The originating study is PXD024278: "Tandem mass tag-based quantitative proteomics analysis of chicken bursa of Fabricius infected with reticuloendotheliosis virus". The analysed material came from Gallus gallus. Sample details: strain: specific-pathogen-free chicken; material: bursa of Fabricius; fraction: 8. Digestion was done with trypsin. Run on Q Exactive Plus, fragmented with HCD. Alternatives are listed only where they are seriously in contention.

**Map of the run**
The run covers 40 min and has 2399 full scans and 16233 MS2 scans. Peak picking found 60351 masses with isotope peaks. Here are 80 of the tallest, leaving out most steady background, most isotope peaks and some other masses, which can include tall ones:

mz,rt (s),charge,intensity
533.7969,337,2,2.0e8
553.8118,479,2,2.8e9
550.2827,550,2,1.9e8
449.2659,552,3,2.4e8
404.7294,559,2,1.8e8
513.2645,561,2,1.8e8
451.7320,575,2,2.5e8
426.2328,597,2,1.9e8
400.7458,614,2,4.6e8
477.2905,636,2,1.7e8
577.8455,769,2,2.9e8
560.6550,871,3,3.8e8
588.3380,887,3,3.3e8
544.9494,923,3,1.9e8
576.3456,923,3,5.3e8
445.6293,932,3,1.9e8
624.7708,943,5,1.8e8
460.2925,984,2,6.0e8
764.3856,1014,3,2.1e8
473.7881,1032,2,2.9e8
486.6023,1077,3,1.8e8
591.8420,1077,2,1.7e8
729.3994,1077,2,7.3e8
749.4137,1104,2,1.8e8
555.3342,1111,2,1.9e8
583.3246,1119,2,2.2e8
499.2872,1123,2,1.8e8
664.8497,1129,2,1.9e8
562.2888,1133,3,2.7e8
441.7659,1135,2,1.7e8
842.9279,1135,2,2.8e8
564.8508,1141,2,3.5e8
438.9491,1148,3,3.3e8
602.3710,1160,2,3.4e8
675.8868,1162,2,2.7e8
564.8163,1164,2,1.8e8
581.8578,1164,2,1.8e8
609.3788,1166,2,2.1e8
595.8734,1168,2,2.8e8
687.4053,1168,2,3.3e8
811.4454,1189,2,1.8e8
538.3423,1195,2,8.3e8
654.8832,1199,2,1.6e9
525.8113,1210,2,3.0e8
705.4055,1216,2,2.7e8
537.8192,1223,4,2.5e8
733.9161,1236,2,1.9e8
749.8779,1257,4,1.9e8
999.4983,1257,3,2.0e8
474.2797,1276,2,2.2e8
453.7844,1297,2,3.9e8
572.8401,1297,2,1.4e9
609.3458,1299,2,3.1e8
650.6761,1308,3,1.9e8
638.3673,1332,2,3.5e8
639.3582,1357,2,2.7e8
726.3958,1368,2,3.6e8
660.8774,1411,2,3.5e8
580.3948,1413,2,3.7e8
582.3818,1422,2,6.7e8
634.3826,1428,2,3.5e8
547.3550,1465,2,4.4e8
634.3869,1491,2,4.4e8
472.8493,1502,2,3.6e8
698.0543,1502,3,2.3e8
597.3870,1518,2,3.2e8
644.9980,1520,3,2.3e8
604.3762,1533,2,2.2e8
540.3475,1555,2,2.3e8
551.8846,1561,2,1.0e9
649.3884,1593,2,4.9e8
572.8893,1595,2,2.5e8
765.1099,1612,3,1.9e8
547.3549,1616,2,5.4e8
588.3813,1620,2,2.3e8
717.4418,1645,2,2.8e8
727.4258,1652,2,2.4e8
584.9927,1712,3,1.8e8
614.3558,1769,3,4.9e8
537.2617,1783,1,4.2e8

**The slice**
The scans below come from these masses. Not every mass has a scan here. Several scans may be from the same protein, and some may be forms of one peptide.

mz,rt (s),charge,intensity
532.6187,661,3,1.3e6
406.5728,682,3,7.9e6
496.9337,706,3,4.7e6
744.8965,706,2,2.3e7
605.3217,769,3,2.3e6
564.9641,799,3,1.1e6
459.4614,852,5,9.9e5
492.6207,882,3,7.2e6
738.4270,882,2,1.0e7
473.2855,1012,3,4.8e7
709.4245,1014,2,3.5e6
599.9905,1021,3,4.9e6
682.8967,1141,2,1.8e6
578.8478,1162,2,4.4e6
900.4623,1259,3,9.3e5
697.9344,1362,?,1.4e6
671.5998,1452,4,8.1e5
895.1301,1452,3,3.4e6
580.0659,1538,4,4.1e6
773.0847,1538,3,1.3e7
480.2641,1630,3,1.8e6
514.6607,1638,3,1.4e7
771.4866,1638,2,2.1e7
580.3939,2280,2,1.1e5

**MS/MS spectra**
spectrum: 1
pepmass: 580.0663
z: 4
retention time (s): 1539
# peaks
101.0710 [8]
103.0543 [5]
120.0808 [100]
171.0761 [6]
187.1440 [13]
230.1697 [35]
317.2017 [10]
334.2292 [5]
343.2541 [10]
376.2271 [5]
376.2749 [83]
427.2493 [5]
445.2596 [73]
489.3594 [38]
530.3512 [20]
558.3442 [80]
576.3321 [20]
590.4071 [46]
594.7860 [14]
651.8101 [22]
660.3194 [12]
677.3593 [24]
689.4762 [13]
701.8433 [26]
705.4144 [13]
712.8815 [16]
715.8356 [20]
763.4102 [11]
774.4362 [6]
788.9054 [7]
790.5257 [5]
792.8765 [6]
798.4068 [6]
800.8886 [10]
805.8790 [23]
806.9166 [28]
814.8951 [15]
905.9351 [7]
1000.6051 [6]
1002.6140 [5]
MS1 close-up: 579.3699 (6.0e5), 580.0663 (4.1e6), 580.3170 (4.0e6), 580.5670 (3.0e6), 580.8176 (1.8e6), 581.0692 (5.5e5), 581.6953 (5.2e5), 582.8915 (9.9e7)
Assigned peaks: 376.2749 (y1 +K(tmt)), 489.3594 (y2 +I), 590.4071 (y3 +T), 689.4762 (y4 +V), 790.5257 (y5 +T), 677.3593 (y10^2+), 712.8815 (y11^2+ +A), 763.4102 (y12^2+ +T), 806.9166 (y13^2+ +S), 317.2017 (b1 +(tmt)-S), 445.2596 (b2 +Q), 558.3442 (b3 +I), 705.4144 (b4 +F), 798.4068 (y13-17^2+), 427.2493 (b2-18), 774.4362 (b5-18), 530.3512 (a3), 101.0710 (imm. Q), 120.0808 (imm. F), 230.1697 (intact tag)
Proposed peptide: (tmt)-SQIFSTASDNQPTVTIK(tmt) and a sodium ion in place of a proton (+21.982 Da), position not fixed by the fragments (prob. 90%)

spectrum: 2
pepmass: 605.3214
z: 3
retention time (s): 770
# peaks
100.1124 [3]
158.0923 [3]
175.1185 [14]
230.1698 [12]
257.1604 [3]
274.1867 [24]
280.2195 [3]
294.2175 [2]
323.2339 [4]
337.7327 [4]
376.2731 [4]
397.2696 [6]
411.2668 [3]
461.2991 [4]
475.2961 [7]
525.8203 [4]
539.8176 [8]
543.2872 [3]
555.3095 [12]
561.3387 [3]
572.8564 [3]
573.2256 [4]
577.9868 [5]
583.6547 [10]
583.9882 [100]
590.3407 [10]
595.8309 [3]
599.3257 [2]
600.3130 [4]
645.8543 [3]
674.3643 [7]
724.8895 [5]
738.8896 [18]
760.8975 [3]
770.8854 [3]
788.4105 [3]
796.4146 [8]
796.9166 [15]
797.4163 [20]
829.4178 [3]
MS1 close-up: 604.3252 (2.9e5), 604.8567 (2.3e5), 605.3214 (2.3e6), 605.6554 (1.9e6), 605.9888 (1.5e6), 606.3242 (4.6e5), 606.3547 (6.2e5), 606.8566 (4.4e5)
Assigned peaks: 175.1185 (y1 +R), 274.1867 (y2 +V), 294.2175 (b1^2+ +(tmt)-K(tmt)), 337.7327 (b2^2+ +S), 411.2668 (b3^2+ +F), 475.2961 (b4^2+ +Q), 539.8176 (b5^2+ +E), 770.8854 (b9^2+), 158.0923 (y1-17), 257.1604 (y2-17), 543.2872 (y5-64), 595.8309 (b6-17^2+), 583.9882 (parent-64^3+), 230.1698 (intact tag)
Proposed peptide: (tmt)-K(tmt)SFQEEM(ox)GEVR (prob. 99%)

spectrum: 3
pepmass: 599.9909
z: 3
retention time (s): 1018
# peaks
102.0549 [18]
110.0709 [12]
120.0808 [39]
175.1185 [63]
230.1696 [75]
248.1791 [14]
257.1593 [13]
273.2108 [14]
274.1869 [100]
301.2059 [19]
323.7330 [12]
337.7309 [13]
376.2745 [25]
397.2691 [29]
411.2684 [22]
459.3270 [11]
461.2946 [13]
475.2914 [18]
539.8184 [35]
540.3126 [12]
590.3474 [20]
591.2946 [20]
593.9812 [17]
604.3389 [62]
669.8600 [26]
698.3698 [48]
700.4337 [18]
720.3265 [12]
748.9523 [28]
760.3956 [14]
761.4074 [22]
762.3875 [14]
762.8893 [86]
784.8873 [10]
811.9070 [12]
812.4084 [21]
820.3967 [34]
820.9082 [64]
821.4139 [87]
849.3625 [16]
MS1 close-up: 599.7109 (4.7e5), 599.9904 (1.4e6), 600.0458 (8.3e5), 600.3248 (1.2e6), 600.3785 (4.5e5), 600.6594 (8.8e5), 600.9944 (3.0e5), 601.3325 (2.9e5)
Relative to scan 2, this peptide measures about 15.99 Da lighter. Shared peaks include scan 2's b2^2+, b3^2+, b4^2+, b5^2+, y1 and y2. Moved by the same mass, divided by the ion's charge: that scan's b9^2+ to 762.8893.
Assigned peaks: 175.1185 (y1 +R), 274.1869 (y2 +V), 591.2946 (y5 +MGE), 720.3265 (y6 +E), 337.7309 (b2^2+ +(tmt)-K(tmt)S), 411.2684 (b3^2+ +F), 475.2914 (b4^2+ +Q), 539.8184 (b5^2+ +E), 604.3389 (b6^2+ +E), 669.8600 (b7^2+ +M), 698.3698 (b8^2+ +G), 762.8893 (b9^2+ +E), 257.1593 (y2-17), 593.9812 (parent-18^3+), 102.0549 (imm. E), 120.0808 (imm. F), 230.1696 (intact tag)
Proposed peptide: (tmt)-K(tmt)SFQEEMGEVR (prob. 99%)

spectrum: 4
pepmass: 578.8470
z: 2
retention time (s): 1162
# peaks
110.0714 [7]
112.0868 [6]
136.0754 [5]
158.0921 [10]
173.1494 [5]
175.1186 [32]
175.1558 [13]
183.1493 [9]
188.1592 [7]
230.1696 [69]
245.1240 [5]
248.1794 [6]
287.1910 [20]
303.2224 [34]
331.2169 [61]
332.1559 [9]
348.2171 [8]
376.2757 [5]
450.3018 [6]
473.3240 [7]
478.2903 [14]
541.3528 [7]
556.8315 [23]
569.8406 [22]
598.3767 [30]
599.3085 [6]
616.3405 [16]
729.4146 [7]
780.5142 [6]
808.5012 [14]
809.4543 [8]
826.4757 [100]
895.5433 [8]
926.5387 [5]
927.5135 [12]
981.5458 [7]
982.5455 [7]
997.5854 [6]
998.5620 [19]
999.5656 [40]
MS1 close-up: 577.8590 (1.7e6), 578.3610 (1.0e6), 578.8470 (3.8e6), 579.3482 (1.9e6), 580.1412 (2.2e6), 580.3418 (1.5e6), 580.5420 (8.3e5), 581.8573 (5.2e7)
Assigned peaks: 175.1186 (y1 +R), 616.3405 (y6), 826.4757 (y8 +PL), 331.2169 (b1 +(tmt)-T), 541.3528 (b3 +PL), 598.3767 (b4 +G), 895.5433 (b7 +PLS), 158.0921 (y1-17), 245.1240 (y2-17), 332.1559 (y3-17), 599.3085 (y6-17), 809.4543 (y8-17), 303.2224 (a1), 569.8406 (parent-18^2+), 112.0868 (imm. R-17), 230.1696 (intact tag)
Proposed peptide: (tmt)-TPLGPLSSR (prob. 99%)

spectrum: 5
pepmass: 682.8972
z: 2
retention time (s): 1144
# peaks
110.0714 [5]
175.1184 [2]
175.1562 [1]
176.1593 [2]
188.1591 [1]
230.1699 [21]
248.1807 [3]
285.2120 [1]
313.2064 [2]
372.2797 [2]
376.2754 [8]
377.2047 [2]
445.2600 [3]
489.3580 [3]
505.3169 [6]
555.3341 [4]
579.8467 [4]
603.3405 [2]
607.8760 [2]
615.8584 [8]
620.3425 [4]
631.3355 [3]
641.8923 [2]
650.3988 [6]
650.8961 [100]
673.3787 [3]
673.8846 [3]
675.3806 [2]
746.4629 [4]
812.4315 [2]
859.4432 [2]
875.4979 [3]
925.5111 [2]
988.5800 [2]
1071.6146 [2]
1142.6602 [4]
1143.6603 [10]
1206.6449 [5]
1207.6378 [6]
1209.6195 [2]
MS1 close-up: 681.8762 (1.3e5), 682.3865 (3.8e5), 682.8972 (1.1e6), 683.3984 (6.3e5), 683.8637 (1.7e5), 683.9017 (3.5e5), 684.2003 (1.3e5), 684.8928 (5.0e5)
Assigned peaks: 376.2754 (y1 +K(tmt)), 489.3580 (y2 +L), 746.4629 (y5 +GAE), 875.4979 (y6 +E), 988.5800 (y7 +L), 377.2047 (b1 +(tmt)-M(ox)), 555.3341 (b3-64), 812.4315 (b6-64), 925.5111 (b7-64), 650.8961 (parent-64^2+), 673.8846 (parent-18^2+), 230.1699 (intact tag)
Proposed peptide: (tmt)-M(ox)LEGAELK(tmt) (prob. 90%)

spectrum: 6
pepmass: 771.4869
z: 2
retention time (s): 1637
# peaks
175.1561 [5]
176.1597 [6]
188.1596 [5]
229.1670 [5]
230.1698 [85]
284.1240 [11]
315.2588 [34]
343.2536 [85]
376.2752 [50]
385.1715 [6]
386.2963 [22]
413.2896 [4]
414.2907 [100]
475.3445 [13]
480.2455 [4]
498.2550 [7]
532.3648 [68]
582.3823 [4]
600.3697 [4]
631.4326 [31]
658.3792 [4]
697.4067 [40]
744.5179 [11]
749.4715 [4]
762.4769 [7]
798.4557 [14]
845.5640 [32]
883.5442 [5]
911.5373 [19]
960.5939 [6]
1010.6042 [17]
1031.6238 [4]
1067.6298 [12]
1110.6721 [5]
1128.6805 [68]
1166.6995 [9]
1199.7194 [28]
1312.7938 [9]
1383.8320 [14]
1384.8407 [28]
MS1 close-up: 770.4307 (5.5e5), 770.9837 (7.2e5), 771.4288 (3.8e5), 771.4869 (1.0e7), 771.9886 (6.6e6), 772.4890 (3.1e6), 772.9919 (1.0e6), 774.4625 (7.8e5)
Assigned peaks: 376.2752 (y1 +K(tmt)), 475.3445 (y2 +V), 532.3648 (y3 +G), 631.4326 (y4 +V), 744.5179 (y5 +L), 845.5640 (y6 +T), 960.5939 (y7 +D), 1031.6238 (y8 +A), 1128.6805 (y9 +P), 1199.7194 (y10 +A), 343.2536 (b1 +(tmt)-L), 414.2907 (b2 +A), 582.3823 (b4 +PA), 697.4067 (b5 +D), 798.4557 (b6 +T), 911.5373 (b7 +L), 1010.6042 (b8 +V), 1067.6298 (b9 +G), 1166.6995 (b10 +V), 1110.6721 (y9-18), 315.2588 (a1), 386.2963 (a2), 883.5442 (a7), 762.4769 (parent-18^2+), 284.1240 (int PAD), 385.1715 (int PADT), 498.2550 (int PADTL), 230.1698 (intact tag)
Proposed peptide: (tmt)-LAPADTLVGVK(tmt) (prob. 99%)

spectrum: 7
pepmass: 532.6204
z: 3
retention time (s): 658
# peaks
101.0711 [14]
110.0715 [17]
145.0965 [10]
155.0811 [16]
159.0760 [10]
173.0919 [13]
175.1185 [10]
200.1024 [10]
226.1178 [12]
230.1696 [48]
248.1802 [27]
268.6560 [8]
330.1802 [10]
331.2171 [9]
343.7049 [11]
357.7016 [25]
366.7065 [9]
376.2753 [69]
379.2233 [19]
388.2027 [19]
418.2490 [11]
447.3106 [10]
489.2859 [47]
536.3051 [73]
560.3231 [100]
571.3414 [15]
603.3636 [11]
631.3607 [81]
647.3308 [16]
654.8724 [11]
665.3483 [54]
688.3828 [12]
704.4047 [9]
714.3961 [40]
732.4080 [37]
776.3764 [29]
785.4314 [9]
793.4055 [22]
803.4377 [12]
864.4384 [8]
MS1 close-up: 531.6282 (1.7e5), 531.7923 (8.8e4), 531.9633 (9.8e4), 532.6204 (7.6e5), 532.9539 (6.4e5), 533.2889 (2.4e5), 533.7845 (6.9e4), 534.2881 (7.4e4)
Assigned peaks: 376.2753 (y1 +K(tmt)), 536.3051 (y2 +C(cam)), 268.6560 (y2^2+), 665.3483 (y3 +E), 793.4055 (y4 +Q), 864.4384 (y5 +A), 331.2171 (b1 +(tmt)-T), 418.2490 (b2 +S), 489.2859 (b3 +A), 560.3231 (b4 +A), 631.3607 (b5 +A), 732.4080 (b6 +T), 803.4377 (b7 +A), 647.3308 (y3-18), 776.3764 (y4-17), 388.2027 (y4-18^2+), 714.3961 (b6-18), 785.4314 (b7-18), 603.3636 (a5), 145.0965 (int AT-28), 155.0811 (int AT-18), 159.0760 (int SA), 173.0919 (int AT), 200.1024 (int AQ), 101.0711 (imm. Q), 230.1696 (intact tag)
Proposed peptide: (tmt)-TSAAATAQEC(cam)K(tmt) (prob. 99%)

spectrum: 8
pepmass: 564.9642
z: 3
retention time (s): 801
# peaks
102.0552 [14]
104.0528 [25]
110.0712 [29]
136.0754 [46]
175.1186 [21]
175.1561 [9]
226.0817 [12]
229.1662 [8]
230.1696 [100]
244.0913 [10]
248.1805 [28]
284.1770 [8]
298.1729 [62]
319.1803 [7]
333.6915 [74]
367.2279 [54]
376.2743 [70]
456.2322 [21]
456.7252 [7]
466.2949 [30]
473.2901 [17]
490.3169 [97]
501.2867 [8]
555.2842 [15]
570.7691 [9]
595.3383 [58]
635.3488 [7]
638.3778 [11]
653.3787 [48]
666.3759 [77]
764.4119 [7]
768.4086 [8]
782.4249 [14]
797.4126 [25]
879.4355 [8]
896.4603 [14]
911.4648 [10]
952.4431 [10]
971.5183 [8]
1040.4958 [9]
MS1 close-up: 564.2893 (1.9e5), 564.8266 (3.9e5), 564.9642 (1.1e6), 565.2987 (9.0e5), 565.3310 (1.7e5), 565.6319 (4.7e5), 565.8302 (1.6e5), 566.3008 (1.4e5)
Assigned peaks: 376.2743 (y1 +K(tmt)), 490.3169 (y2 +N), 653.3787 (y3 +Y), 782.4249 (y4 +E), 896.4603 (y5 +N), 367.2279 (b1 +(tmt)-H), 466.2949 (b2 +V), 595.3383 (b3 +E), 298.1729 (b3^2+), 666.3759 (b4 +A), 333.6915 (b4^2+), 797.4126 (b5 +M), 911.4648 (b6 +N), 456.2322 (b6^2+), 1040.4958 (b7 +E), 473.2901 (y2-17), 764.4119 (y4-18), 879.4355 (y5-17), 638.3778 (a4), 226.0817 (int NE-18), 244.0913 (int NE), 102.0552 (imm. E), 104.0528 (imm. M), 110.0712 (imm. H), 136.0754 (imm. Y), 230.1696 (intact tag)
Proposed peptide: (tmt)-HVEAMNEYNK(tmt) (prob. 99%)

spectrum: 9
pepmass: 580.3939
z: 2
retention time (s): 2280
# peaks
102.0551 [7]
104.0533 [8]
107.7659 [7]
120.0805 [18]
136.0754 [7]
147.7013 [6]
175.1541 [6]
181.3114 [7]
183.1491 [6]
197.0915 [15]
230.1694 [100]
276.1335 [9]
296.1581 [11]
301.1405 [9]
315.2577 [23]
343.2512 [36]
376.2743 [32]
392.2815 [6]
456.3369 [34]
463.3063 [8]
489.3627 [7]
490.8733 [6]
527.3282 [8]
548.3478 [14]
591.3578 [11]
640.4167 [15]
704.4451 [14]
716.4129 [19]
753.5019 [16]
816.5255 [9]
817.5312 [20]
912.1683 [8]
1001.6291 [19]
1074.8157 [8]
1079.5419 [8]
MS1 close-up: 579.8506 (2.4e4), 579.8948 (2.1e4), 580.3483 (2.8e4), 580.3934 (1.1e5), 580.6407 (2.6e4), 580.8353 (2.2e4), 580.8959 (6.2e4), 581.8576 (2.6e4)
Assigned peaks: none made
Proposed peptide: unidentified

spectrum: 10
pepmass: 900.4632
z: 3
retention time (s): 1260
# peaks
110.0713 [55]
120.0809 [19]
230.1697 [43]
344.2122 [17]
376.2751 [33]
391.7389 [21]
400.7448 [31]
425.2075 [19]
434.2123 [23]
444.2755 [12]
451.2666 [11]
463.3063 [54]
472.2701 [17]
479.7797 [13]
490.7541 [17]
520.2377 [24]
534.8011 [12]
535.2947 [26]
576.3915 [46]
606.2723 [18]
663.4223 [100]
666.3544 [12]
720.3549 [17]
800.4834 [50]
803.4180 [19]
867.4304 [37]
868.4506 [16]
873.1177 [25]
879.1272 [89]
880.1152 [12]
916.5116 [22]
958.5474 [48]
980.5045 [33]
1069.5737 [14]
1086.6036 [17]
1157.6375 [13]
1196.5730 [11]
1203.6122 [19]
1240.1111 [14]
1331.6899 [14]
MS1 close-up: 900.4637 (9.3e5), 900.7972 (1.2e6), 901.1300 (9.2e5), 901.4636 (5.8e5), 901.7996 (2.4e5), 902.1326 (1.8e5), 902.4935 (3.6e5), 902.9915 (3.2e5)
Assigned peaks: 376.2751 (y1 +K(tmt)), 463.3063 (y2 +S), 576.3915 (y3 +L), 663.4223 (y4 +S), 800.4834 (y5 +H), 400.7448 (y5^2+), 451.2666 (y6^2+ +T), 958.5474 (y7 +G), 479.7797 (y7^2+), 1086.6036 (y8 +Q), 1157.6375 (y9 +A), 1331.6899 (y11 +SS), 666.3544 (y11^2+), 344.2122 (b1 +(tmt)-N), 472.2701 (b2 +Q), 720.3549 (b4 +M(ox)T), 867.4304 (b5 +F), 980.5045 (b6 +L), 1196.5730 (b8 +SE), 391.7389 (y5-18^2+), 1069.5737 (y8-17), 534.8011 (y8-18^2+), 535.2947 (y8-17^2+), 803.4180 (b5-64), 916.5116 (b6-64), 1203.6122 (b9-64), 444.2755 (a2), 879.1272 (parent-64^3+), 110.0713 (imm. H), 120.0809 (imm. F), 230.1697 (intact tag)
Proposed peptide: (tmt)-NQM(ox)TFLSEATSSAQGTHSLSK(tmt) (prob. 99%)

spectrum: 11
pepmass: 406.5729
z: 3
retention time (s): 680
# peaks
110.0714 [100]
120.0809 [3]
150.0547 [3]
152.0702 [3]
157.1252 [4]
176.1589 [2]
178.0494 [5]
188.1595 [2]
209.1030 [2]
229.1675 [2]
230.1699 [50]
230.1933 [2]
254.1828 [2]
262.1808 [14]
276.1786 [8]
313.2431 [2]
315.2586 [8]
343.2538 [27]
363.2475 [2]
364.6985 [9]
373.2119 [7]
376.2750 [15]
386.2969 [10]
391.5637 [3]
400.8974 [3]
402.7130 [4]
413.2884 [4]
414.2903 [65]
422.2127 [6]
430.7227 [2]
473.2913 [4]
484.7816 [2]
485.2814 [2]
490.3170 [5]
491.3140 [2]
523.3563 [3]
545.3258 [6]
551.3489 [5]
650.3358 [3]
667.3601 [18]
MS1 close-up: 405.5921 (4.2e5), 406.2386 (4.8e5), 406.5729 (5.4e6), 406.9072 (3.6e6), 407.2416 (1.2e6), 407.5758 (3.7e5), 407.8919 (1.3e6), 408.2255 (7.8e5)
Assigned peaks: none made
Proposed peptide: unknown

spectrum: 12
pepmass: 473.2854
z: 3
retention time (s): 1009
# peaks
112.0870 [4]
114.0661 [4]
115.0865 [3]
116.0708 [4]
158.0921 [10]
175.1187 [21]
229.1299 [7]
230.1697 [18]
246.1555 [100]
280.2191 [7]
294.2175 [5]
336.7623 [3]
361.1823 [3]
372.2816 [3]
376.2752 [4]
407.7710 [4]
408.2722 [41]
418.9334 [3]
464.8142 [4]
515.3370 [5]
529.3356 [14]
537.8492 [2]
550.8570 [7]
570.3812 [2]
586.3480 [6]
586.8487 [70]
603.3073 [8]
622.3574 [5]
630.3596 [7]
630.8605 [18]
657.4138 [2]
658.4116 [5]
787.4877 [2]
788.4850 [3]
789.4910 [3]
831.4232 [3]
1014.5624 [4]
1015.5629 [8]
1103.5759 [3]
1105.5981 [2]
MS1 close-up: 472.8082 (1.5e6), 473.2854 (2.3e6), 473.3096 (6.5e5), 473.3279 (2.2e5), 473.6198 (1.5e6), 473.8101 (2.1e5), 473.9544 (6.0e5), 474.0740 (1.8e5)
Assigned peaks: 175.1187 (y1 +R), 246.1555 (y2 +A), 361.1823 (y3 +D), 603.3073 (y5 +LE), 831.4232 (y7 +LD), 294.2175 (b1^2+ +(tmt)-K(tmt)), 408.2722 (b3^2+ +LD), 464.8142 (b4^2+ +L), 529.3356 (b5^2+ +E), 586.8487 (b6^2+ +D), 158.0921 (y1-17), 229.1299 (y2-17), 112.0870 (imm. R-17), 230.1697 (intact tag)
Proposed peptide: (tmt)-K(tmt)LDLEDAR (prob. 99%)

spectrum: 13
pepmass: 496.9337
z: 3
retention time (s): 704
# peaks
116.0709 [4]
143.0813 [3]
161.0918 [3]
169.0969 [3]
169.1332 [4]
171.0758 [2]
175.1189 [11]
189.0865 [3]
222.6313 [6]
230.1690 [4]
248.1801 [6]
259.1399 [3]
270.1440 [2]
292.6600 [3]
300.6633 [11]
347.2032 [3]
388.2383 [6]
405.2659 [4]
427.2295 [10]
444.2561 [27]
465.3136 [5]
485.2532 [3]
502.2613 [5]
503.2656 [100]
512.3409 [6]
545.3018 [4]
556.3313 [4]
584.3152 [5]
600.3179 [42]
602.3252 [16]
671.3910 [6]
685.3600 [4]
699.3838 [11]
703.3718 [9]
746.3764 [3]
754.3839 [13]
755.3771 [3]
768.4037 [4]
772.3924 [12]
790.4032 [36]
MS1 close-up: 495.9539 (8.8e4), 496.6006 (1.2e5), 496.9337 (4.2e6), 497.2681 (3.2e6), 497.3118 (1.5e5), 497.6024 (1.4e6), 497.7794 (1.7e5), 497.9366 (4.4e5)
Assigned peaks: 175.1189 (y1 +R), 347.2032 (y3 +AT), 444.2561 (y4 +P), 222.6313 (y4^2+), 545.3018 (y5 +T), 602.3252 (y6 +G), 703.3718 (y7 +T), 790.4032 (y8 +S), 388.2383 (b2 +(tmt)-GT), 503.2656 (b3 +D), 600.3179 (b4 +P), 699.3838 (b5 +V), 259.1399 (y2-17), 427.2295 (y4-17), 584.3152 (y6-18), 292.6600 (y6-18^2+), 685.3600 (y7-18), 772.3924 (y8-18), 485.2532 (b3-18), 768.4037 (b6-18), 671.3910 (a5), 161.0918 (int ST-28), 169.0969 (int PA), 171.0758 (int ST-18), 189.0865 (int ST), 270.1440 (int TPA), 230.1690 (intact tag)
Proposed peptide: (tmt)-GTDPVSTGTPATR (prob. 99%)

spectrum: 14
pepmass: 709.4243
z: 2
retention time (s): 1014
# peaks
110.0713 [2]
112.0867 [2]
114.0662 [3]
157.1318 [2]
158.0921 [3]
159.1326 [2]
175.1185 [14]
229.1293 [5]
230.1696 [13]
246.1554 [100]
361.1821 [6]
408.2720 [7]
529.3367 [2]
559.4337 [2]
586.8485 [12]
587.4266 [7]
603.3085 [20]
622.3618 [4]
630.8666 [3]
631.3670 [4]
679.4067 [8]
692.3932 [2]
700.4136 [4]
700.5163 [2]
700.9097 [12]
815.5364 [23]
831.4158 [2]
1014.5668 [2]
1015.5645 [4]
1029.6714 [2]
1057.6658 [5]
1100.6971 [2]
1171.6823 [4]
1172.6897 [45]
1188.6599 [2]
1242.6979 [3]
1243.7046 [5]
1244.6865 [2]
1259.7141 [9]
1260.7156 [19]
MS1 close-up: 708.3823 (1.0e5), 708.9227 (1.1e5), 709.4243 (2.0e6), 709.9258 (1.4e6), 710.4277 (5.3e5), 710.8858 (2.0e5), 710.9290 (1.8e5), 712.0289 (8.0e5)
The same neutral mass as scan 12, at another charge and at about the same time. Recurring here: that scan's b5^2+, b6^2+, y1, y2, y3, y5 and y7.
Assigned peaks: 175.1185 (y1 +R), 246.1554 (y2 +A), 361.1821 (y3 +D), 603.3085 (y5 +LE), 831.4158 (y7 +LD), 587.4266 (b1 +(tmt)-K(tmt)), 700.5163 (b2 +L), 815.5364 (b3 +D), 1057.6658 (b5 +LE), 529.3367 (b5^2+), 1172.6897 (b6 +D), 586.8485 (b6^2+), 622.3618 (b7^2+ +A), 158.0921 (y1-17), 229.1293 (y2-17), 559.4337 (a1), 1029.6714 (a5), 700.4136 (parent-18^2+), 700.9097 (parent-17^2+), 112.0867 (imm. R-17), 230.1696 (intact tag)
Proposed peptide: (tmt)-K(tmt)LDLEDAR (prob. 99%)

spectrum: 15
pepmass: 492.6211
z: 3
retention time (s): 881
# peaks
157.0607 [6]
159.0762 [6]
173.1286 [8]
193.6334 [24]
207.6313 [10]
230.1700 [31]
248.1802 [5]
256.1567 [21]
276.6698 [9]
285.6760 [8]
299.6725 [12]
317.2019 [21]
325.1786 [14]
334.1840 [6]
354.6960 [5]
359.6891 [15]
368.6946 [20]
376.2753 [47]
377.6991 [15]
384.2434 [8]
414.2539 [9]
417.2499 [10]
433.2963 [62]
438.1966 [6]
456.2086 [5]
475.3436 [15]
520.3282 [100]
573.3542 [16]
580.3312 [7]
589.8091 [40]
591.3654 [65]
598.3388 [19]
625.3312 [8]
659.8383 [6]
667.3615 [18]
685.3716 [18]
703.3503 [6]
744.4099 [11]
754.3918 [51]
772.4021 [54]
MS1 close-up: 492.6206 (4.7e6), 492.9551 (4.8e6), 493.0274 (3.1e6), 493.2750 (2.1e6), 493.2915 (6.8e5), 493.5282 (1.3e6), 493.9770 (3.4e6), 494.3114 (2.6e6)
Assigned peaks: 376.2753 (y1 +K(tmt)), 433.2963 (y2 +G), 520.3282 (y3 +S), 591.3654 (y4 +A), 580.3312 (y10^2+), 317.2019 (b1 +(tmt)-S), 414.2539 (b2 +P), 598.3388 (b4 +PS), 685.3716 (b5 +S), 772.4021 (b6 +S), 573.3542 (y4-18), 667.3615 (b5-18), 754.3918 (b6-18), 744.4099 (a6), 159.0762 (int AS), 456.2086 (int PPSSS), 230.1700 (intact tag)
Proposed peptide: (tmt)-SPPSSSLASGK(tmt) (prob. 99%)

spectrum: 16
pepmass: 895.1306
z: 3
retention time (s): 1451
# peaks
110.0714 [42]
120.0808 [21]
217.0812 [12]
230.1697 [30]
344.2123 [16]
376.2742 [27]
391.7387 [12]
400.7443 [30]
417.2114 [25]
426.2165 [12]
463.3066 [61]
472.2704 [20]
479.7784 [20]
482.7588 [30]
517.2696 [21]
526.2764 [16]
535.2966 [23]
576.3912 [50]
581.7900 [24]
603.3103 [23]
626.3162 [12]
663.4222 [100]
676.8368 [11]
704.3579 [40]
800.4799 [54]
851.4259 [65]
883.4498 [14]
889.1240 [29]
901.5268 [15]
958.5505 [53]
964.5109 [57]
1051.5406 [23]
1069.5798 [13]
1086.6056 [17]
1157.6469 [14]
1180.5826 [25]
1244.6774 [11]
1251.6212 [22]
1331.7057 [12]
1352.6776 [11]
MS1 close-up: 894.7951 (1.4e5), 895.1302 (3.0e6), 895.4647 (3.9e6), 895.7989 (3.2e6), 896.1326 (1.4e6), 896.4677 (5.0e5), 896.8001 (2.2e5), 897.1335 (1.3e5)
Compared with scan 10, this peptide measures about 16.00 Da lighter. The peaks in common include scan 10's y4, y5, y5^2+, y7, y7^2+, y8, y9 and y11. Shifted by that mass: that scan's b4 to 704.3579, b5 to 851.4259, b6 to 964.5109, b8 to 1180.5826.
Assigned peaks: 376.2742 (y1 +K(tmt)), 463.3066 (y2 +S), 576.3912 (y3 +L), 663.4222 (y4 +S), 800.4799 (y5 +H), 400.7443 (y5^2+), 901.5268 (y6 +T), 958.5505 (y7 +G), 479.7784 (y7^2+), 1086.6056 (y8 +Q), 1157.6469 (y9 +A), 1244.6774 (y10 +S), 1331.7057 (y11 +S), 344.2123 (b1 +(tmt)-N), 472.2704 (b2 +Q), 603.3103 (b3 +M), 704.3579 (b4 +T), 851.4259 (b5 +F), 964.5109 (b6 +L), 1051.5406 (b7 +S), 1180.5826 (b8 +E), 1251.6212 (b9 +A), 1352.6776 (b10 +T), 391.7387 (y5-18^2+), 1069.5798 (y8-17), 535.2966 (y8-17^2+), 889.1240 (parent-18^3+), 217.0812 (int SE), 110.0714 (imm. H), 120.0808 (imm. F), 230.1697 (intact tag)
Proposed peptide: (tmt)-NQMTFLSEATSSAQGTHSLSK(tmt) (prob. 99%)

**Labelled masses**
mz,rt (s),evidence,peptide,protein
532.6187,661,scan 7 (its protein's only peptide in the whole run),(tmt)-TSAAATAQEC(cam)K(tmt),RBM15 (rests on one peptide)
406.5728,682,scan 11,not assigned,-
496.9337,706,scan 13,(tmt)-GTDPVSTGTPATR,MKI67
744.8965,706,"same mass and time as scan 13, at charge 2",(tmt)-GTDPVSTGTPATR,MKI67
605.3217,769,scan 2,(tmt)-K(tmt)SFQEEM(ox)GEVR,MKI67
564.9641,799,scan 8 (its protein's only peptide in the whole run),(tmt)-HVEAMNEYNK(tmt),Uncharacterized protein (Q5ZI98) (rests on one peptide)
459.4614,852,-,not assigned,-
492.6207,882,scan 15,(tmt)-SPPSSSLASGK(tmt),MKI67
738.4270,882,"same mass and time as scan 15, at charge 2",(tmt)-SPPSSSLASGK(tmt),MKI67
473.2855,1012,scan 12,(tmt)-K(tmt)LDLEDAR,MKI67
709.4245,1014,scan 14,(tmt)-K(tmt)LDLEDAR,MKI67
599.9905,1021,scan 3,(tmt)-K(tmt)SFQEEMGEVR,MKI67
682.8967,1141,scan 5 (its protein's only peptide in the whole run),(tmt)-M(ox)LEGAELK(tmt),QSOX2 (rests on one peptide)
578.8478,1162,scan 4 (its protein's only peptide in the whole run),(tmt)-TPLGPLSSR,FOXK2 (rests on one peptide)
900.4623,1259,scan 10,(tmt)-NQM(ox)TFLSEATSSAQGTHSLSK(tmt),MKI67
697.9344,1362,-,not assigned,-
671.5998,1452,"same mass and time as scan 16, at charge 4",(tmt)-NQMTFLSEATSSAQGTHSLSK(tmt),MKI67
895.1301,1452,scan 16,(tmt)-NQMTFLSEATSSAQGTHSLSK(tmt),MKI67
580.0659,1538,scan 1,(tmt)-SQIFSTASDNQPTVTIK(tmt) + a sodium ion in place of a proton (+21.982 Da) (site open),HSPA5
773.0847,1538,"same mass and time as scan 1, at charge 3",(tmt)-SQIFSTASDNQPTVTIK(tmt) + a sodium ion in place of a proton (+21.982 Da) (site open),HSPA5
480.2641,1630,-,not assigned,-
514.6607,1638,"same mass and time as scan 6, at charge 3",(tmt)-LAPADTLVGVK(tmt),MKI67
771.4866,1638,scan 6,(tmt)-LAPADTLVGVK(tmt),MKI67
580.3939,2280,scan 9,not assigned,-

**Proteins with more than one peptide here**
- Scans 2, 3, 6, 10, 12, 13, 14, 15 and 16: 6 peptides of Marker of proliferation Ki-67 (MKI67, A0A8V0XI12). These scans cover residues 395-407, 581-588, 728-738, 1092-1102, 1532-1542 and 2253-2273 of its 2540 residues.